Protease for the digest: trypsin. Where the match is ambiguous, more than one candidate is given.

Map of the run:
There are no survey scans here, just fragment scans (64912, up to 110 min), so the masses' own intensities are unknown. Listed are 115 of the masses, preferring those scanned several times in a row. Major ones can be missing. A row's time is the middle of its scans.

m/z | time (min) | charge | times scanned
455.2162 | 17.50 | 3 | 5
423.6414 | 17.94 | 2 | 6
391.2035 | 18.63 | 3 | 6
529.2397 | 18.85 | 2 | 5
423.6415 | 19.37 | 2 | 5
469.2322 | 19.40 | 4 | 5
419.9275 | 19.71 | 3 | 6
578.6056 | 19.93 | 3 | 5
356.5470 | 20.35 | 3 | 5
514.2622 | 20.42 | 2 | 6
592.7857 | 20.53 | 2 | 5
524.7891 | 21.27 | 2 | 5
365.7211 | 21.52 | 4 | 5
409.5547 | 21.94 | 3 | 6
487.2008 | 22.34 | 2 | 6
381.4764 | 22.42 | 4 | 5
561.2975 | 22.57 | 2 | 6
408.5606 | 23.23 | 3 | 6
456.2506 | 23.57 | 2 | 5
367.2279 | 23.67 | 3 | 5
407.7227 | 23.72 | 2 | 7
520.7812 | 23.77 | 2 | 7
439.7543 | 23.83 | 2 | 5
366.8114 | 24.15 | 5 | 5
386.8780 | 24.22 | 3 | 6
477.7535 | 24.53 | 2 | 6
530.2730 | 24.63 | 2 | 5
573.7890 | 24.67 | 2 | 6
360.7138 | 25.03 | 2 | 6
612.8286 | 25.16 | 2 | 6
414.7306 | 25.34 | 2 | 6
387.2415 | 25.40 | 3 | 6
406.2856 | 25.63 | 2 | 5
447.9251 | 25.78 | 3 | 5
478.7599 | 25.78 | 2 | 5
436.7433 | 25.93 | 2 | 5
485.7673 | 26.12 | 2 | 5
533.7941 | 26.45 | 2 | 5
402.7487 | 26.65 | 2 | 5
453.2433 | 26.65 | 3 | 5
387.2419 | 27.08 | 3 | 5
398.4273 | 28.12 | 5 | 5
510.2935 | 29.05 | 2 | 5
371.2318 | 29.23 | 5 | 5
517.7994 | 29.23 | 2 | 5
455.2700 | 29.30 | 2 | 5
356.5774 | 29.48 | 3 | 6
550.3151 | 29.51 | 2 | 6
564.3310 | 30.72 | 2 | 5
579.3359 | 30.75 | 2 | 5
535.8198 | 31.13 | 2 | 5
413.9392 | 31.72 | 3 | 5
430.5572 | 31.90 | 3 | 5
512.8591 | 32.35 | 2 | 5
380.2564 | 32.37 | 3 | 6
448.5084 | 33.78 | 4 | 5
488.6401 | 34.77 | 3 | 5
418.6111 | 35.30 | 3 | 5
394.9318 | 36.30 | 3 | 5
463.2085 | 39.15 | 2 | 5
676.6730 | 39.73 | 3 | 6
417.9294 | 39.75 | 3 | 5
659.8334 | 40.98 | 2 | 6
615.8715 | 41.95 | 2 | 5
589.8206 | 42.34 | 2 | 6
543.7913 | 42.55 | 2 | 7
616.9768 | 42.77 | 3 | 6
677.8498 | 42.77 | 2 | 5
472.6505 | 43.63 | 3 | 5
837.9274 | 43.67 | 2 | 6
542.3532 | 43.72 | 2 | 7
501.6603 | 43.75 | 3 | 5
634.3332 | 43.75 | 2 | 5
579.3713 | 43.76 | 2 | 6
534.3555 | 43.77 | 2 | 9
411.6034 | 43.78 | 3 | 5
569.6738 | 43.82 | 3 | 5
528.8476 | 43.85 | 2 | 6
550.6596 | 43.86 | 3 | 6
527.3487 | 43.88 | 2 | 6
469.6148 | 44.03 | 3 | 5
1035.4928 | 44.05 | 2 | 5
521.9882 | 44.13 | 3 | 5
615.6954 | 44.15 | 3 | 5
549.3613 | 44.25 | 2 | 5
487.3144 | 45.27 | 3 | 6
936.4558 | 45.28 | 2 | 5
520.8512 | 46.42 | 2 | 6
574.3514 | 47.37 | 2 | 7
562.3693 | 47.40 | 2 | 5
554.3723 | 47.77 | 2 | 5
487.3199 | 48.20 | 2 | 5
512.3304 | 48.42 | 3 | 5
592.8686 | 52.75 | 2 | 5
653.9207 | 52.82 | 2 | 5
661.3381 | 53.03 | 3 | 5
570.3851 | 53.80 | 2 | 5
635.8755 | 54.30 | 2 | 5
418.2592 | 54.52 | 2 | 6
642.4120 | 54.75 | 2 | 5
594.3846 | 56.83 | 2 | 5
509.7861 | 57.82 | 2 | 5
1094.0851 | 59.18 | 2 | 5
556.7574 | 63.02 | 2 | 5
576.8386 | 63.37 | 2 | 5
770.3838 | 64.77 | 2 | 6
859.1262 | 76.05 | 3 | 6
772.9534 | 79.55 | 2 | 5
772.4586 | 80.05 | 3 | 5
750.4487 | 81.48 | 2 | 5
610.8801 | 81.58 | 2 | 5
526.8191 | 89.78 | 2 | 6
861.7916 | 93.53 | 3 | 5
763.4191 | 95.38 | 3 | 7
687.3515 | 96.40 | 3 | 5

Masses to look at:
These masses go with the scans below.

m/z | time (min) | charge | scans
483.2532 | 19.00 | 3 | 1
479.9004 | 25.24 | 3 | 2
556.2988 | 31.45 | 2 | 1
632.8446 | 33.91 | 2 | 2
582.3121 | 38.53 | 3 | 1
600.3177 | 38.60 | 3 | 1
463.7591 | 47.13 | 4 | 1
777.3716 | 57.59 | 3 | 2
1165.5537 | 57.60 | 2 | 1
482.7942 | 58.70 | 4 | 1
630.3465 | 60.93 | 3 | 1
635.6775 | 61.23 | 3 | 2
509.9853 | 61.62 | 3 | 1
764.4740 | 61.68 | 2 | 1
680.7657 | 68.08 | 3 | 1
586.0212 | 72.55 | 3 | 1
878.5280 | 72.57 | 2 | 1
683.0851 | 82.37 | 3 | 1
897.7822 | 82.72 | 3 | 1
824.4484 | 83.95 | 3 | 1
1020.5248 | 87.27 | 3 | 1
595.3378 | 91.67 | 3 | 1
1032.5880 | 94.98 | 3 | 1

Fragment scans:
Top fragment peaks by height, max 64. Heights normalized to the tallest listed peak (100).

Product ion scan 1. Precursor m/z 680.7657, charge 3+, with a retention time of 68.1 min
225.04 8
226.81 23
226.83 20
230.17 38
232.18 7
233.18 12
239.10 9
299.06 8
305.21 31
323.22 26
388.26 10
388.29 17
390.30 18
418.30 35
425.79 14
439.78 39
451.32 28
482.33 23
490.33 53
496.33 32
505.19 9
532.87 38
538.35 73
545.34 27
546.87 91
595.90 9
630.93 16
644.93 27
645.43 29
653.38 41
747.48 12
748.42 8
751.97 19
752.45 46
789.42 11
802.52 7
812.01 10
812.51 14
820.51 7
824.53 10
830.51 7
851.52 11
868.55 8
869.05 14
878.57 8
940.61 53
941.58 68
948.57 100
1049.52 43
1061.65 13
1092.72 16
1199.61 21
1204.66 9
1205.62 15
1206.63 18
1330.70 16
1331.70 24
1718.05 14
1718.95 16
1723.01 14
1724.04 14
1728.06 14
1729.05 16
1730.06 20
Match: (tmtpro)-IEK(tmtpro)LPVVDSK(tmtpro) [0.99]
Labelled peaks: 948.57 = y6, 546.87 = b4(2+), 538.35 = y2, 490.33 = b3(2+), 752.45 = y4, 653.38 = y3, 418.30 = b1, 305.21 = whole tag, 645.43 = b6(2+) iso1, 451.32 = y1, 644.93 = b6(2+), 751.97 = b8(2+), 390.30 = a1, 1092.72 = b4, 812.51 = y9(2+) iso1, 1061.65 = y7, 747.48 = y8(2+), 851.52 = y5, 812.01 = y9(2+)

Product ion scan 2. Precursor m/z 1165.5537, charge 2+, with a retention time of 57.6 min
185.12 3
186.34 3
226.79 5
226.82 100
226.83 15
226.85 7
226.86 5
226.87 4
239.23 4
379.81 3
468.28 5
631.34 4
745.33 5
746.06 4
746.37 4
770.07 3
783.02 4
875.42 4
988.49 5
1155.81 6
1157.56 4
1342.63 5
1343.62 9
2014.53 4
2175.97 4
Match: (tmtpro)-YYDELPTEGNEHGQAFR [0.90]
Labelled peaks: 988.49 = b5, 1342.63 = y12, 468.28 = b1, 631.34 = b2, 746.37 = b3, 875.42 = b4

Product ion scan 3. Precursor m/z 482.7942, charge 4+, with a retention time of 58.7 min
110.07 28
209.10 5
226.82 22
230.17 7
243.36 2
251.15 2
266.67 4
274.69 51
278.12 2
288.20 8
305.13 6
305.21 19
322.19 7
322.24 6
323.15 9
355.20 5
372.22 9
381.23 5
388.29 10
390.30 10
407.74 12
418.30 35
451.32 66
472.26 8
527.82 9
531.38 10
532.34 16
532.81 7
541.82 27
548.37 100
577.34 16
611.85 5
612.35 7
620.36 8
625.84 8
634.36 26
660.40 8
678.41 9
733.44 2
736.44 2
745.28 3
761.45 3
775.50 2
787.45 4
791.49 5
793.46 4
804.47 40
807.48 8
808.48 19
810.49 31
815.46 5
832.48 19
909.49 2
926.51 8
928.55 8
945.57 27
Match: (tmtpro)-INQTALHANIPK(tmtpro) [0.99]
Labelled peaks: 548.37 = y2, 451.32 = y1, 274.69 = y2(2+), 418.30 = b1, 110.07 = Imm-H, 945.57 = b6, 541.82 = b7(2+), 634.36 = b9(2+), 832.48 = b5, 305.21 = whole tag, 532.34 = b2, 577.34 = b8(2+), 390.30 = a1, 323.15 = int. HAN, 660.40 = b3, 928.55 = b6-17, 625.84 = b9-17(2+), 532.81 = b7-18(2+), 322.19 = int. ALH, 815.46 = b5-17, 209.10 = int. HA, 761.45 = b4, 775.50 = y4, 251.15 = int. LH

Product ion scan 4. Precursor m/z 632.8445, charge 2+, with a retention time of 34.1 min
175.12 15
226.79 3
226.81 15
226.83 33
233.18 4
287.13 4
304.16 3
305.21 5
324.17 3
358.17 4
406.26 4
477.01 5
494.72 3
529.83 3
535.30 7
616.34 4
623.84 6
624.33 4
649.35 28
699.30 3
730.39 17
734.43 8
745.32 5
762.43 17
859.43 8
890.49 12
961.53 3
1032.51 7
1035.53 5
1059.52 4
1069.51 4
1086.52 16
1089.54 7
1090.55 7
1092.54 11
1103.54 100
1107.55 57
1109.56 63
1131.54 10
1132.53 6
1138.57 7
Match: (tmtpro)-TENLQAER [0.99]
Labelled peaks: 649.35 = b3, 730.39 = y6, 762.43 = b4, 175.12 = y1, 890.49 = b5, 859.43 = y7, 734.43 = a4, 535.30 = b2, 623.84 = p-18(2+), 305.21 = whole tag, 406.26 = b1, 287.13 = y2-17, 624.33 = p-17(2+), 616.34 = y5, 358.17 = y3-17, 961.53 = b6, 304.16 = y2

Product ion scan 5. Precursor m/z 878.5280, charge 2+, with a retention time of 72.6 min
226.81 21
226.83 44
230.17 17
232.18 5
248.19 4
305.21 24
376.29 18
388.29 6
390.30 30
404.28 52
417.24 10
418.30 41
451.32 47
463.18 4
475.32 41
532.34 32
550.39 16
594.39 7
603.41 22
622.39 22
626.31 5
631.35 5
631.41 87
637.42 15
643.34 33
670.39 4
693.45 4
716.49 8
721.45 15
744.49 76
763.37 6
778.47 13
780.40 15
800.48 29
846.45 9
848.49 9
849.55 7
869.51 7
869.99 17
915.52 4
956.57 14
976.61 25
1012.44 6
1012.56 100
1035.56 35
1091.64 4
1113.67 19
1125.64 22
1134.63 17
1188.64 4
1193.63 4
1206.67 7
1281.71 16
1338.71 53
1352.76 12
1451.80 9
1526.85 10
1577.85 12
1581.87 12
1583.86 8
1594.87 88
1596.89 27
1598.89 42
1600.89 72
Match: (tmtpro)-VAGVIPDYSVK(tmtpro) [0.99]
Labelled peaks: 1012.56 = y6, 631.41 = b4, 744.49 = b5, 404.28 = b1, 451.32 = y1, 475.32 = b2, 532.34 = b3, 800.48 = y4, 305.21 = whole tag, 1125.64 = y7, 603.41 = a4, 376.29 = a1, 550.39 = y2, 637.42 = y3, 956.57 = b7, 1352.76 = y10, 716.49 = a5, 1206.67 = b9, 915.52 = y5, 463.18 = int. PDYS
Likely also present: (tmtpro)-IGFVGVVHPELER, 2+, precursor 878.51. Ions: 417.24 = y3, 622.39 = b3, 643.34 = y5, 721.45 = b4, 778.47 = b5, 780.40 = y6, 976.61 = b7, 1035.56 = y9, 1113.67 = b8, 1134.63 = y10, 1338.71 = y12

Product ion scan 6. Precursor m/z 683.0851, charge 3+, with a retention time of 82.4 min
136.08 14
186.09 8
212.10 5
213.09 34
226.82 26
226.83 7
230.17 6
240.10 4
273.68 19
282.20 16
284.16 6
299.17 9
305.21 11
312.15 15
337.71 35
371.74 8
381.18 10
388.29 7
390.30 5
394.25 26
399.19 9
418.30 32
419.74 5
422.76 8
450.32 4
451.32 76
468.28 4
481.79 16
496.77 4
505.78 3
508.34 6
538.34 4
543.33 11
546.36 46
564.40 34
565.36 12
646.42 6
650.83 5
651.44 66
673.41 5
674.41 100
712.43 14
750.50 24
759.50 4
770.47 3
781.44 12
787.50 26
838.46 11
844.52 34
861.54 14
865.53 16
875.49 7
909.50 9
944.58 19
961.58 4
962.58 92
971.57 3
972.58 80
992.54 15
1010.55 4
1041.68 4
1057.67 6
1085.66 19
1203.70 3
Match: (tmtpro)-LQQLGQIPDVSLK(tmtpro) [0.99]
Labelled peaks: 674.41 = b3, 962.58 = y6, 972.58 = b6, 451.32 = y1, 651.44 = y3, 546.36 = b2, 844.52 = b5, 213.09 = int. PD, 564.40 = y2, 418.30 = b1, 787.50 = b4, 750.50 = y4, 1085.66 = b7, 944.58 = a6, 481.79 = y6(2+), 865.53 = y5, 312.15 = int. PDV, 305.21 = whole tag, 299.17 = int. QLG, 399.19 = int. PDVS, 186.09 = int. GQ, 646.42 = a3, 1057.67 = a7, 390.30 = a1, 759.50 = a4, 538.34 = y7(2+), 770.47 = b4-17
Likely also present: (tmtpro)-YVDVGATYYFNK(tmtpro), 3+, precursor 683.37. Ions: 565.36 = y2, 712.43 = y3, 781.44 = b4, 838.46 = b5, 875.49 = y4, 909.50 = b6, 1010.55 = b7

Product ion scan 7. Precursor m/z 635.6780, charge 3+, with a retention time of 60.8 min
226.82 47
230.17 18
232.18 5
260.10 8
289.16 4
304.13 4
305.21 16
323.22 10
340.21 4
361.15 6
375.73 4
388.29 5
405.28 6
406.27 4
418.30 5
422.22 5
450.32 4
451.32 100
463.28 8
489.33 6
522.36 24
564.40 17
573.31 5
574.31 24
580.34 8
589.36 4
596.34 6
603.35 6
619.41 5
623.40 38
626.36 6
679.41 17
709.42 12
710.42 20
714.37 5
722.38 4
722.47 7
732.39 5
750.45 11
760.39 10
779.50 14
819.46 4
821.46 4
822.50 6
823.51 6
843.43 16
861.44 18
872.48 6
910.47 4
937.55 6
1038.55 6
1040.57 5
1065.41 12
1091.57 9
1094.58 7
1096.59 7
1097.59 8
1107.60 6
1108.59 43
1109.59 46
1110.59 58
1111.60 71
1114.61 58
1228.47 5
Match: (tmtpro)-QFVAC(cam)QM(ox)TPAK(tmtpro) [0.99]
Labelled peaks: 451.32 = y1, 522.36 = y2, 679.41 = b3, 305.21 = whole tag, 750.45 = b4, 580.34 = b2, 405.28 = a1, 619.41 = y3, 910.47 = b5

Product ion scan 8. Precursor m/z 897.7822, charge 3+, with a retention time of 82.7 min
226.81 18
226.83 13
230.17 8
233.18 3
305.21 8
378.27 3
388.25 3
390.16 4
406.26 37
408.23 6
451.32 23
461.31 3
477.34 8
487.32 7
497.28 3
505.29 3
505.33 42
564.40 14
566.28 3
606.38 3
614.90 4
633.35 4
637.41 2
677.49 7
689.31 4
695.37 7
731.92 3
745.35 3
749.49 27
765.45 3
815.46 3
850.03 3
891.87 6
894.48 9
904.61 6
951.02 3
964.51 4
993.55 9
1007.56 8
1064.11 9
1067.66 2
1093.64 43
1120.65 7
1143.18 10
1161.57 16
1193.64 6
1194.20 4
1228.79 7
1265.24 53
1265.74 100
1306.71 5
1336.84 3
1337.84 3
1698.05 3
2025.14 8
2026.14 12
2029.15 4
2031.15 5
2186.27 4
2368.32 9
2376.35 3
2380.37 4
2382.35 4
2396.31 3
Match: unknown
Seems to contain ions of: (tmtpro)-TVPYEVAEIRPQVGGIIIK(tmtpro), 3+, precursor 897.54. Ions: 451.32 = y1, 505.33 = b2, 564.40 = y2, 677.49 = y3, 765.45 = b4, 894.48 = b5, 904.61 = y6, 993.55 = b6, 1193.64 = b8, 1228.79 = y9, 1698.05 = y13

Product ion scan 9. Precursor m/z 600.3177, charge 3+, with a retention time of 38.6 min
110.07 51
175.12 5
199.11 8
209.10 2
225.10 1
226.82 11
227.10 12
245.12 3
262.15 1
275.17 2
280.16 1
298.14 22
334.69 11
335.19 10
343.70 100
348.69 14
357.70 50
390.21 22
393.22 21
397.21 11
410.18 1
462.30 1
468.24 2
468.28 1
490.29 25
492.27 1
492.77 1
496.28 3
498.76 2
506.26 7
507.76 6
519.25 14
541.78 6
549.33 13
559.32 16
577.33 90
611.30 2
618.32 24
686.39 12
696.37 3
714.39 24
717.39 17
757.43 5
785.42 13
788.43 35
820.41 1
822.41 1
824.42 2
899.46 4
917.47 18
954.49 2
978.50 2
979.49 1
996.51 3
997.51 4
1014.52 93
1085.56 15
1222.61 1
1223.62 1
Match: (tmtpro)-ANSHAPEAVVEGASR [0.99]
Labelled peaks: 1014.52 = y10, 577.33 = b3, 110.07 = Imm-H, 357.70 = b4(2+), 788.43 = y8, 490.29 = b2, 618.32 = y6, 714.39 = b4, 390.21 = y4, 298.14 = int. APE, 393.22 = b5(2+), 917.47 = y9, 717.39 = y7, 559.32 = b3-18, 1085.56 = y11, 348.69 = b4-18(2+), 519.25 = y5, 785.42 = b5, 549.33 = a3, 227.10 = int. PE, 686.39 = a4, 397.21 = int. PEAV, 199.11 = int. PE-28, 506.26 = b7(2+), 541.78 = b8(2+), 507.76 = y10(2+), 175.12 = y1, 757.43 = a5, 899.46 = y9-18, 696.37 = b4-18, 496.28 = int. PEAVV, 245.12 = y2-17, 996.51 = y10-18, 209.10 = int. HA, 498.76 = y10-18(2+), 1223.62 = y12 iso1, 462.30 = a2, 262.15 = y2, 225.10 = int. SH, 1222.61 = y12, 410.18 = int. NSHA

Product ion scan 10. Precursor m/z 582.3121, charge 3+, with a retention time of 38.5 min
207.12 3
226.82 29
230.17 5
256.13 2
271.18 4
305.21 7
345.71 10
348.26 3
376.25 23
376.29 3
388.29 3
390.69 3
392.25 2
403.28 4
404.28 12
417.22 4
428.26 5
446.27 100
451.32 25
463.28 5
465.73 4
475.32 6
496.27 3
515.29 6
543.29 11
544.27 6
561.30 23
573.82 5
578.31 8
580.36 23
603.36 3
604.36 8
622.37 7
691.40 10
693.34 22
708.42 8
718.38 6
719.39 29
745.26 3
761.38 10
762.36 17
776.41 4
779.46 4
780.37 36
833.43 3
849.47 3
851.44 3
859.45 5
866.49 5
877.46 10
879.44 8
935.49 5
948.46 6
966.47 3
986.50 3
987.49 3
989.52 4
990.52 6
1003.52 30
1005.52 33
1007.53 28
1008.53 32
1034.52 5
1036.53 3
Match: (tmtpro)-SADDSVSAQEK(tmtpro) [0.99]
Labelled peaks: 780.37 = b5, 451.32 = y1, 580.36 = y2, 693.34 = b4, 762.36 = b5-18, 691.40 = y3-17, 345.71 = y3-18(2+), 578.31 = b3, 708.42 = y3, 879.44 = b6, 305.21 = whole tag, 948.46 = b7-18, 463.28 = b2, 866.49 = y5, 779.46 = y4, 849.47 = y5-17, 966.47 = b7, 851.44 = a6, 392.25 = b1

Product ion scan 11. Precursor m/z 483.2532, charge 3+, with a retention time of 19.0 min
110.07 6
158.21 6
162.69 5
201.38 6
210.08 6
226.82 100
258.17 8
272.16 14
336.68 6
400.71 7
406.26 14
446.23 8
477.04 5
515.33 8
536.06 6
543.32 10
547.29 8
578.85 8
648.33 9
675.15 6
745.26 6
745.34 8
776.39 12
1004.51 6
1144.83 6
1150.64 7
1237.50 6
Match: (tmtpro)-THEQTTAAER [0.99]
Labelled peaks: 272.16 = b2(2+), 406.26 = b1, 776.39 = y7, 543.32 = b2, 648.33 = y6, 547.29 = y5, 515.33 = a2, 446.23 = y4, 400.71 = b4(2+), 110.07 = Imm-H, 336.68 = b3(2+)

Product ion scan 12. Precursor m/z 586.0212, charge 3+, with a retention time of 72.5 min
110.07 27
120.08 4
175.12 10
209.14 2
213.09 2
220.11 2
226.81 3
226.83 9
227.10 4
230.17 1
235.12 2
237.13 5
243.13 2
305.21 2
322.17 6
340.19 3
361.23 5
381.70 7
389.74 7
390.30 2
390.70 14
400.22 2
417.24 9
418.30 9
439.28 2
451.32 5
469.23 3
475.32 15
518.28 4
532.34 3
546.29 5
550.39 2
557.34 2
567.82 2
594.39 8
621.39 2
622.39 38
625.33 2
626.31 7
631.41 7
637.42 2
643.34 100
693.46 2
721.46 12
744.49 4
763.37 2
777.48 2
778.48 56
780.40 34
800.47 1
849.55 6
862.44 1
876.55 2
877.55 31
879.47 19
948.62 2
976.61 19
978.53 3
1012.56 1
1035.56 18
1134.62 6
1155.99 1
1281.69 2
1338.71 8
Same neutral mass as scan 5, at another charge and at about the same time. Shared peaks include that scan's b2, b3, b4, b5, y1, y2, y3 and y6.
Match: (tmtpro)-VAGVIPDYSVK(tmtpro) [0.90]
Labelled peaks: 475.32 = b2, 631.41 = b4, 451.32 = y1, 744.49 = b5, 532.34 = b3, 550.39 = y2, 637.42 = y3, 305.21 = whole tag, 1012.56 = y6
Likely also present: (tmtpro)-IGFVGVVHPELER, 3+, precursor 586.01. Ions: 175.12 = y1, 417.24 = y3, 546.29 = y4, 622.39 = b3, 643.34 = y5, 721.46 = b4, 778.48 = b5, 780.40 = y6, 877.55 = b6, 879.47 = y7, 976.61 = b7, 978.53 = y8, 1035.56 = y9, 1134.62 = y10, 1281.69 = y11, 1338.71 = y12

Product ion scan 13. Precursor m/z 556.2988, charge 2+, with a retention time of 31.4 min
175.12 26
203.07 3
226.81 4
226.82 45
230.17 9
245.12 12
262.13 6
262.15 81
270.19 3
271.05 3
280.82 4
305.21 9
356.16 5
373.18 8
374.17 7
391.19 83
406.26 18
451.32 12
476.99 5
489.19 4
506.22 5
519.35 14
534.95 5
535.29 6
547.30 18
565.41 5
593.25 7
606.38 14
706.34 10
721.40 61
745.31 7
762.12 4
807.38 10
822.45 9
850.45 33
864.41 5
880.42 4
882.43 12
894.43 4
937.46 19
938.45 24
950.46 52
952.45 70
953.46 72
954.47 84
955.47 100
Match: (tmtpro)-TLSDESR [0.99]
Labelled peaks: 391.19 = y3, 262.15 = y2, 721.40 = b4, 850.45 = b5, 175.12 = y1, 406.26 = b1, 547.30 = p-18(2+), 606.38 = b3, 519.35 = b2, 245.12 = y2-17, 706.34 = y6, 822.45 = a5, 305.21 = whole tag, 373.18 = y3-18, 374.17 = y3-17, 593.25 = y5, 506.22 = y4, 489.19 = y4-17, 203.07 = int. SD

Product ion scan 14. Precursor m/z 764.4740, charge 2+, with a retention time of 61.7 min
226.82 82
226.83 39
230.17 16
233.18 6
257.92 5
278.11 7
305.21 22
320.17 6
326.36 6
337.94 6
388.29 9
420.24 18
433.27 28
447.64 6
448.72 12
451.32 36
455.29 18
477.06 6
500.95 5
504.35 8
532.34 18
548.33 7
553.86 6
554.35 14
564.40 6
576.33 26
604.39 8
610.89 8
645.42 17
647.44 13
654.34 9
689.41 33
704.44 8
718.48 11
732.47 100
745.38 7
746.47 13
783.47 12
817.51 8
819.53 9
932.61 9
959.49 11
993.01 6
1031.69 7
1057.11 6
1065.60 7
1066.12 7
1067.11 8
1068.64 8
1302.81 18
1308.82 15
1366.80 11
Match: (tmtpro)-QVLTAM(ox)IK(tmtpro) [0.99]
Labelled peaks: 732.47 = p-64(2+), 451.32 = y1, 433.27 = b1, 305.21 = whole tag, 532.34 = b2, 645.42 = b3, 746.47 = b4, 647.44 = y3-64, 718.48 = a4, 819.53 = y5-64, 932.61 = y6-64, 504.35 = a2, 817.51 = b5, 548.33 = y7(2+), 564.40 = y2

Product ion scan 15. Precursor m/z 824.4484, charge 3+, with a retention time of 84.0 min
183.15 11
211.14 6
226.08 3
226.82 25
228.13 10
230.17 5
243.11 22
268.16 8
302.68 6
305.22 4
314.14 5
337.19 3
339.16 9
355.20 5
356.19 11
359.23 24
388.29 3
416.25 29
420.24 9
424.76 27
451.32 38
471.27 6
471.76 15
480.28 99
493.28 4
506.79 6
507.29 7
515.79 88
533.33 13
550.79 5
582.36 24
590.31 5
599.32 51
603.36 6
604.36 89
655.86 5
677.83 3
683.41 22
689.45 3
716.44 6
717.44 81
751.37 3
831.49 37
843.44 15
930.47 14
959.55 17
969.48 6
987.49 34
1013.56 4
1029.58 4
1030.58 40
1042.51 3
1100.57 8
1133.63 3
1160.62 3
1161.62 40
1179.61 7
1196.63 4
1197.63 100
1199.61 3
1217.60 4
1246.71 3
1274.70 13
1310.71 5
Match: (tmtpro)-DLALNQAMIPLGSC(cam)TMK(tmtpro) [0.99]
Labelled peaks: 1197.63 = y8, 604.36 = b3, 717.44 = b4, 599.32 = y8(2+), 1030.58 = b7, 1161.62 = b8, 451.32 = y1, 831.49 = b5, 987.49 = y6, 582.36 = y2, 683.41 = y3, 243.11 = int. NQ, 959.55 = b6, 843.44 = y4, 930.47 = y5, 1274.70 = b9, 533.33 = b2, 183.15 = int. IP-28, 356.19 = int. LNQ, 228.13 = int. LN, 420.24 = b1, 268.16 = int. PLG, 1100.57 = y7, 1179.61 = y8-18, 211.14 = int. IP, 969.48 = y6-18, 314.14 = int. NQA, 1310.71 = y9, 590.31 = y8-18(2+), 655.86 = y9(2+), 355.20 = int. PLGS, 550.79 = y7(2+), 1013.56 = b7-17, 305.22 = whole tag, 1246.71 = a9, 1133.63 = a8, 689.45 = a4

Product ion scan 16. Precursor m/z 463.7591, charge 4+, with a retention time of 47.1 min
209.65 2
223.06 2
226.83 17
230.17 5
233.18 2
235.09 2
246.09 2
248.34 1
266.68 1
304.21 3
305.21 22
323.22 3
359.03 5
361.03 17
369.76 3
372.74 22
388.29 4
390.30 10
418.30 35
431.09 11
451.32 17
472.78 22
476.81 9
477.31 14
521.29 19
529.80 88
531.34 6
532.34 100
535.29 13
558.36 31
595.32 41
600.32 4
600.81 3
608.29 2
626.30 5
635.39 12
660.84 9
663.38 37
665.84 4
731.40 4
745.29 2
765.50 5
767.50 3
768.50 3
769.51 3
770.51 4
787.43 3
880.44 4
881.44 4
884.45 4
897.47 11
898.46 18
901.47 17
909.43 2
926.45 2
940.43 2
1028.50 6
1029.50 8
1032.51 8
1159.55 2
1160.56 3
Match: (tmtpro)-LNMMNAEHRK(tmtpro) [0.99]
Labelled peaks: 532.34 = b2, 529.80 = y6(2+), 595.32 = y7(2+), 663.38 = b3, 418.30 = b1, 472.78 = y5(2+), 305.21 = whole tag, 372.74 = y3(2+), 521.29 = y6-17(2+), 451.32 = y1, 635.39 = a3, 390.30 = a1, 660.84 = y8(2+), 304.21 = y2(2+), 246.09 = int. NM

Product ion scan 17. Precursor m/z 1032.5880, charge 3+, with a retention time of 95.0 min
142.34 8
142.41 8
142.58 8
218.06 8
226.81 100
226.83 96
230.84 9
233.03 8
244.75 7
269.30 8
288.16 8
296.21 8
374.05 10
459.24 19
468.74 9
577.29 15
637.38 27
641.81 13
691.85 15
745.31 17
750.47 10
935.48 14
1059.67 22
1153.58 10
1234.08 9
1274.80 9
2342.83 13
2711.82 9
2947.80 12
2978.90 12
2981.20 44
Match: (tmtpro)-DGTQGTAFAEVGIVTAITPVLLGEK(tmtpro) [0.60]
Labelled peaks: 637.38 = y3, 1059.67 = y7, 935.48 = b7, 750.47 = y4, 1153.58 = b9

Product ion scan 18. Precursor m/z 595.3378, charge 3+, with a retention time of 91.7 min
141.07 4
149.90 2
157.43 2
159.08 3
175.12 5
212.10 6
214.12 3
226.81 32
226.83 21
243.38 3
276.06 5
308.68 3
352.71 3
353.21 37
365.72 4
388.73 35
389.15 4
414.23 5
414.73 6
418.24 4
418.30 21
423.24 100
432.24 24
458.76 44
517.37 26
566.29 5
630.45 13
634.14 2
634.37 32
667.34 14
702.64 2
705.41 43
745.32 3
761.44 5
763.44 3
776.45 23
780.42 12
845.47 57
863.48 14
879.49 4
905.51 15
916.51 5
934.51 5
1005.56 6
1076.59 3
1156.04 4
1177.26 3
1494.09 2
Match: (tmtpro)-LVLC(cam)DVLTYVER [0.99]
Labelled peaks: 517.37 = b2, 418.30 = b1, 905.51 = b5, 667.34 = y5, 630.45 = b3, 780.42 = y6, 175.12 = y1, 566.29 = y4, 879.49 = y7

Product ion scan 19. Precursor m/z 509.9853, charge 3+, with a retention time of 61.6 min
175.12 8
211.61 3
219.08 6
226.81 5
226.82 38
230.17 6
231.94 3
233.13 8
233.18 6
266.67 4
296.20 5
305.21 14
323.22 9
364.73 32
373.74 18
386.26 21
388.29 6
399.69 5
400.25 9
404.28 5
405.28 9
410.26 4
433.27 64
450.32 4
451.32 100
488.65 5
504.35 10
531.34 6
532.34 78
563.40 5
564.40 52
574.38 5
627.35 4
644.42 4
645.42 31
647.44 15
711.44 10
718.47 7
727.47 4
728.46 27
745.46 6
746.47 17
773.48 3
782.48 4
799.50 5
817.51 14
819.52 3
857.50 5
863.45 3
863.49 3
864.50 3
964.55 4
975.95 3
The same neutral mass as scan 14, at another charge and at about the same time. Recurring here: scan 14's b1, b2, b3, b4, b5, y1 and y2.
Match: (tmtpro)-QVLTAM(ox)IK(tmtpro) [0.99]
Labelled peaks: 451.32 = y1, 532.34 = b2, 433.27 = b1, 564.40 = y2, 645.42 = b3, 728.46 = b4-18, 746.47 = b4, 647.44 = y3-64, 817.51 = b5, 305.21 = whole tag, 504.35 = a2, 711.44 = y3, 405.28 = a1, 718.47 = a4, 219.08 = int. AM(ox), 799.50 = b5-18, 488.65 = p-64(3+), 964.55 = b6, 782.48 = y4, 819.52 = y5-64

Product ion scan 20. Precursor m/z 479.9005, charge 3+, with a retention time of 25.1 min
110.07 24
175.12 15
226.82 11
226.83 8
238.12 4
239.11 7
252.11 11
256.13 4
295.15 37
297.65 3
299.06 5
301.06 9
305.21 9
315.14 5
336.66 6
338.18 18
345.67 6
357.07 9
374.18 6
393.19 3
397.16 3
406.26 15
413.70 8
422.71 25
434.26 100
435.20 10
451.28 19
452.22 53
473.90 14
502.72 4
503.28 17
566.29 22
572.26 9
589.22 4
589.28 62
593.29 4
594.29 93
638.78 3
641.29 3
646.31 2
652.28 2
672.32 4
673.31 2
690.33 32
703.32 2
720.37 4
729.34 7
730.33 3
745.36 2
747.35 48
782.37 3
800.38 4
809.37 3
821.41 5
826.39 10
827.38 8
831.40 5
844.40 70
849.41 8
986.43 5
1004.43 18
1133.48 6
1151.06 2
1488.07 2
Match: (tmtpro)-EC(cam)PGTHNYR [0.99]
Labelled peaks: 434.26 = b1, 594.29 = b2, 844.40 = y7, 589.28 = y4, 452.22 = y3, 747.35 = y6, 295.15 = y4(2+), 690.33 = y5, 422.71 = y7(2+), 110.07 = Imm-H, 566.29 = a2, 1004.43 = y8, 338.18 = y2, 406.26 = a1, 175.12 = y1, 473.90 = p-18(3+), 252.11 = int. HN, 826.39 = y7-18, 435.20 = y3-17, 305.21 = whole tag, 572.26 = y4-17, 827.38 = y7-17, 413.70 = y7-18(2+), 849.41 = b5, 729.34 = y6-18, 239.11 = int. TH, 336.66 = y5-18(2+), 374.18 = y6(2+), 345.67 = y5(2+), 821.41 = a5, 986.43 = y8-18, 831.40 = b5-18, 502.72 = y8(2+), 256.13 = int. PGT, 238.12 = int. PGT-18, 672.32 = y5-18, 393.19 = int. PGTH, 730.33 = y6-17, 673.31 = y5-17

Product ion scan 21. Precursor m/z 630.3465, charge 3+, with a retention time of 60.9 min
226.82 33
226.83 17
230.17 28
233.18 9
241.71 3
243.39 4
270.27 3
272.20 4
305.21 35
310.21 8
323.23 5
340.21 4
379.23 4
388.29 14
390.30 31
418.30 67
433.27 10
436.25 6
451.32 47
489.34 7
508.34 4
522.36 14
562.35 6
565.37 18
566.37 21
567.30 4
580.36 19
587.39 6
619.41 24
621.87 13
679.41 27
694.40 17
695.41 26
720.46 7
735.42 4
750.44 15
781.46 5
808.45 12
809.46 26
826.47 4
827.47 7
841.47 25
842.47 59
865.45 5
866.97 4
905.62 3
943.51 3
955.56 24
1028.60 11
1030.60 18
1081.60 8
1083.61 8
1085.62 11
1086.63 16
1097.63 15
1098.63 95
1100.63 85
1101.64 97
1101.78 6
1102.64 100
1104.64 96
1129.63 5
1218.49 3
Relative to scan 7, this peptide measures about 15.99 Da lighter. The peaks in common include scan 7's b3, b4, y1, y2 and y3.
Match: (tmtpro)-QFVAC(cam)QMTPAK(tmtpro) [0.90]
Labelled peaks: 451.32 = y1, 305.21 = whole tag, 679.41 = b3, 619.41 = y3, 750.44 = b4, 522.36 = y2, 433.27 = b1, 310.21 = y3(2+), 720.46 = y4

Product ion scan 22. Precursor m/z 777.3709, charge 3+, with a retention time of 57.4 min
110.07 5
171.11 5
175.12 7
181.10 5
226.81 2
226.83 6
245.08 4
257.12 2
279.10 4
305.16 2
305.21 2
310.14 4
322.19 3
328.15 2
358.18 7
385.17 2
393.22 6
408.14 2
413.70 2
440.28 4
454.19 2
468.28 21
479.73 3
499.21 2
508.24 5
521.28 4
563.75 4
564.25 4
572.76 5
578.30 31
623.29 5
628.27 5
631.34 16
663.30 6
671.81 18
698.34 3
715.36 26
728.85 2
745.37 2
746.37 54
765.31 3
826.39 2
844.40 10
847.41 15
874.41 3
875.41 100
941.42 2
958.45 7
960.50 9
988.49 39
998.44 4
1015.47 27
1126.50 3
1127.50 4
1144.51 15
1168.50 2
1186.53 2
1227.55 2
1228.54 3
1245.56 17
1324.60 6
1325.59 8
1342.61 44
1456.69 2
Same neutral mass as scan 2, at another charge and at about the same time. The peaks in common include scan 2's b1, b2, b3, b4, b5 and y12.
Match: (tmtpro)-YYDELPTEGNEHGQAFR [0.99]
Labelled peaks: 875.41 = b4, 746.37 = b3, 1342.61 = y12, 988.49 = b5, 578.30 = y5, 1015.47 = y9, 715.36 = y6, 468.28 = b1, 671.81 = y12(2+), 1245.56 = y11, 631.34 = b2, 1144.51 = y10, 847.41 = a4, 844.40 = y7, 960.50 = a5, 1325.59 = y12-17, 358.18 = y6(2+), 958.45 = y8, 175.12 = y1, 663.30 = y12-17(2+), 393.22 = y3, 1324.60 = y12-18, 623.29 = y11(2+), 508.24 = y9(2+), 110.07 = Imm-H, 572.76 = y10(2+), 521.28 = y4, 310.14 = int. PTE-18, 564.25 = y10-18(2+) iso1, 245.08 = int. DE, 279.10 = int. YD, 998.44 = y9-17, 563.75 = y10-18(2+), 1127.50 = y10-18 iso1, 440.28 = a1, 1126.50 = y10-18, 322.19 = y2, 1228.54 = y11-17, 479.73 = y8(2+), 698.34 = y6-17, 328.15 = int. PTE, 826.39 = y7-18, 305.21 = whole tag, 413.70 = y7-18(2+), 257.12 = int. GQA, 941.42 = y8-17, 305.16 = y2-17, 408.14 = int. YDE, 1227.55 = y11-18, 385.17 = int. PTEG, 499.21 = int. PTEGN

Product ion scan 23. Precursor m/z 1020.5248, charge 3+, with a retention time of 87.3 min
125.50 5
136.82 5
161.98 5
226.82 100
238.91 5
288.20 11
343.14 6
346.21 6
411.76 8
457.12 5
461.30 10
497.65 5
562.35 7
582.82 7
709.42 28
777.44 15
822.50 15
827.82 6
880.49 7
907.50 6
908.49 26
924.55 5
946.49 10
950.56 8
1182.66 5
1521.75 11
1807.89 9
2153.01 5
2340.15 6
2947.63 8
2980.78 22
Match: (tmtpro)-GVTFLQMTAPTSPSIYDSALNASDIR [0.90]
Labelled peaks: 709.42 = b4, 822.50 = b5, 288.20 = y2, 1521.75 = y14, 946.49 = y9, 461.30 = b2, 950.56 = b6, 562.35 = b3, 1182.66 = b8

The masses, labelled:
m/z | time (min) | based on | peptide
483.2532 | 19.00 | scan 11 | (tmtpro)-THEQTTAAER
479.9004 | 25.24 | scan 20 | (tmtpro)-EC(cam)PGTHNYR
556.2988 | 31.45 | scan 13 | (tmtpro)-TLSDESR
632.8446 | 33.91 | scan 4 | (tmtpro)-TENLQAER
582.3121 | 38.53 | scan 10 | (tmtpro)-SADDSVSAQEK(tmtpro)
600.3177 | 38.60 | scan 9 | (tmtpro)-ANSHAPEAVVEGASR
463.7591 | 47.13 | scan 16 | (tmtpro)-LNMMNAEHRK(tmtpro)
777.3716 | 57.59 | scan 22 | (tmtpro)-YYDELPTEGNEHGQAFR
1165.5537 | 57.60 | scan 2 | (tmtpro)-YYDELPTEGNEHGQAFR
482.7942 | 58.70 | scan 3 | (tmtpro)-INQTALHANIPK(tmtpro)
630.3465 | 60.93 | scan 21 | (tmtpro)-QFVAC(cam)QMTPAK(tmtpro)
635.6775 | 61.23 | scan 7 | (tmtpro)-QFVAC(cam)QM(ox)TPAK(tmtpro)
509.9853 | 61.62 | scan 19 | (tmtpro)-QVLTAM(ox)IK(tmtpro)
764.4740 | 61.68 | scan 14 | (tmtpro)-QVLTAM(ox)IK(tmtpro)
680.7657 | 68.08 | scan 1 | (tmtpro)-IEK(tmtpro)LPVVDSK(tmtpro)
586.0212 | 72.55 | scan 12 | (tmtpro)-VAGVIPDYSVK(tmtpro)
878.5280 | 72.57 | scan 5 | (tmtpro)-VAGVIPDYSVK(tmtpro)
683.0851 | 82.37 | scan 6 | (tmtpro)-LQQLGQIPDVSLK(tmtpro)
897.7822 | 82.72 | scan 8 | unlabelled
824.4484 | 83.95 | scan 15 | (tmtpro)-DLALNQAMIPLGSC(cam)TMK(tmtpro)
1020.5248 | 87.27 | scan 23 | (tmtpro)-GVTFLQMTAPTSPSIYDSALNASDIR
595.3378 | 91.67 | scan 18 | (tmtpro)-LVLC(cam)DVLTYVER
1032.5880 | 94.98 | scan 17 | (tmtpro)-DGTQGTAFAEVGIVTAITPVLLGEK(tmtpro) (uncertain)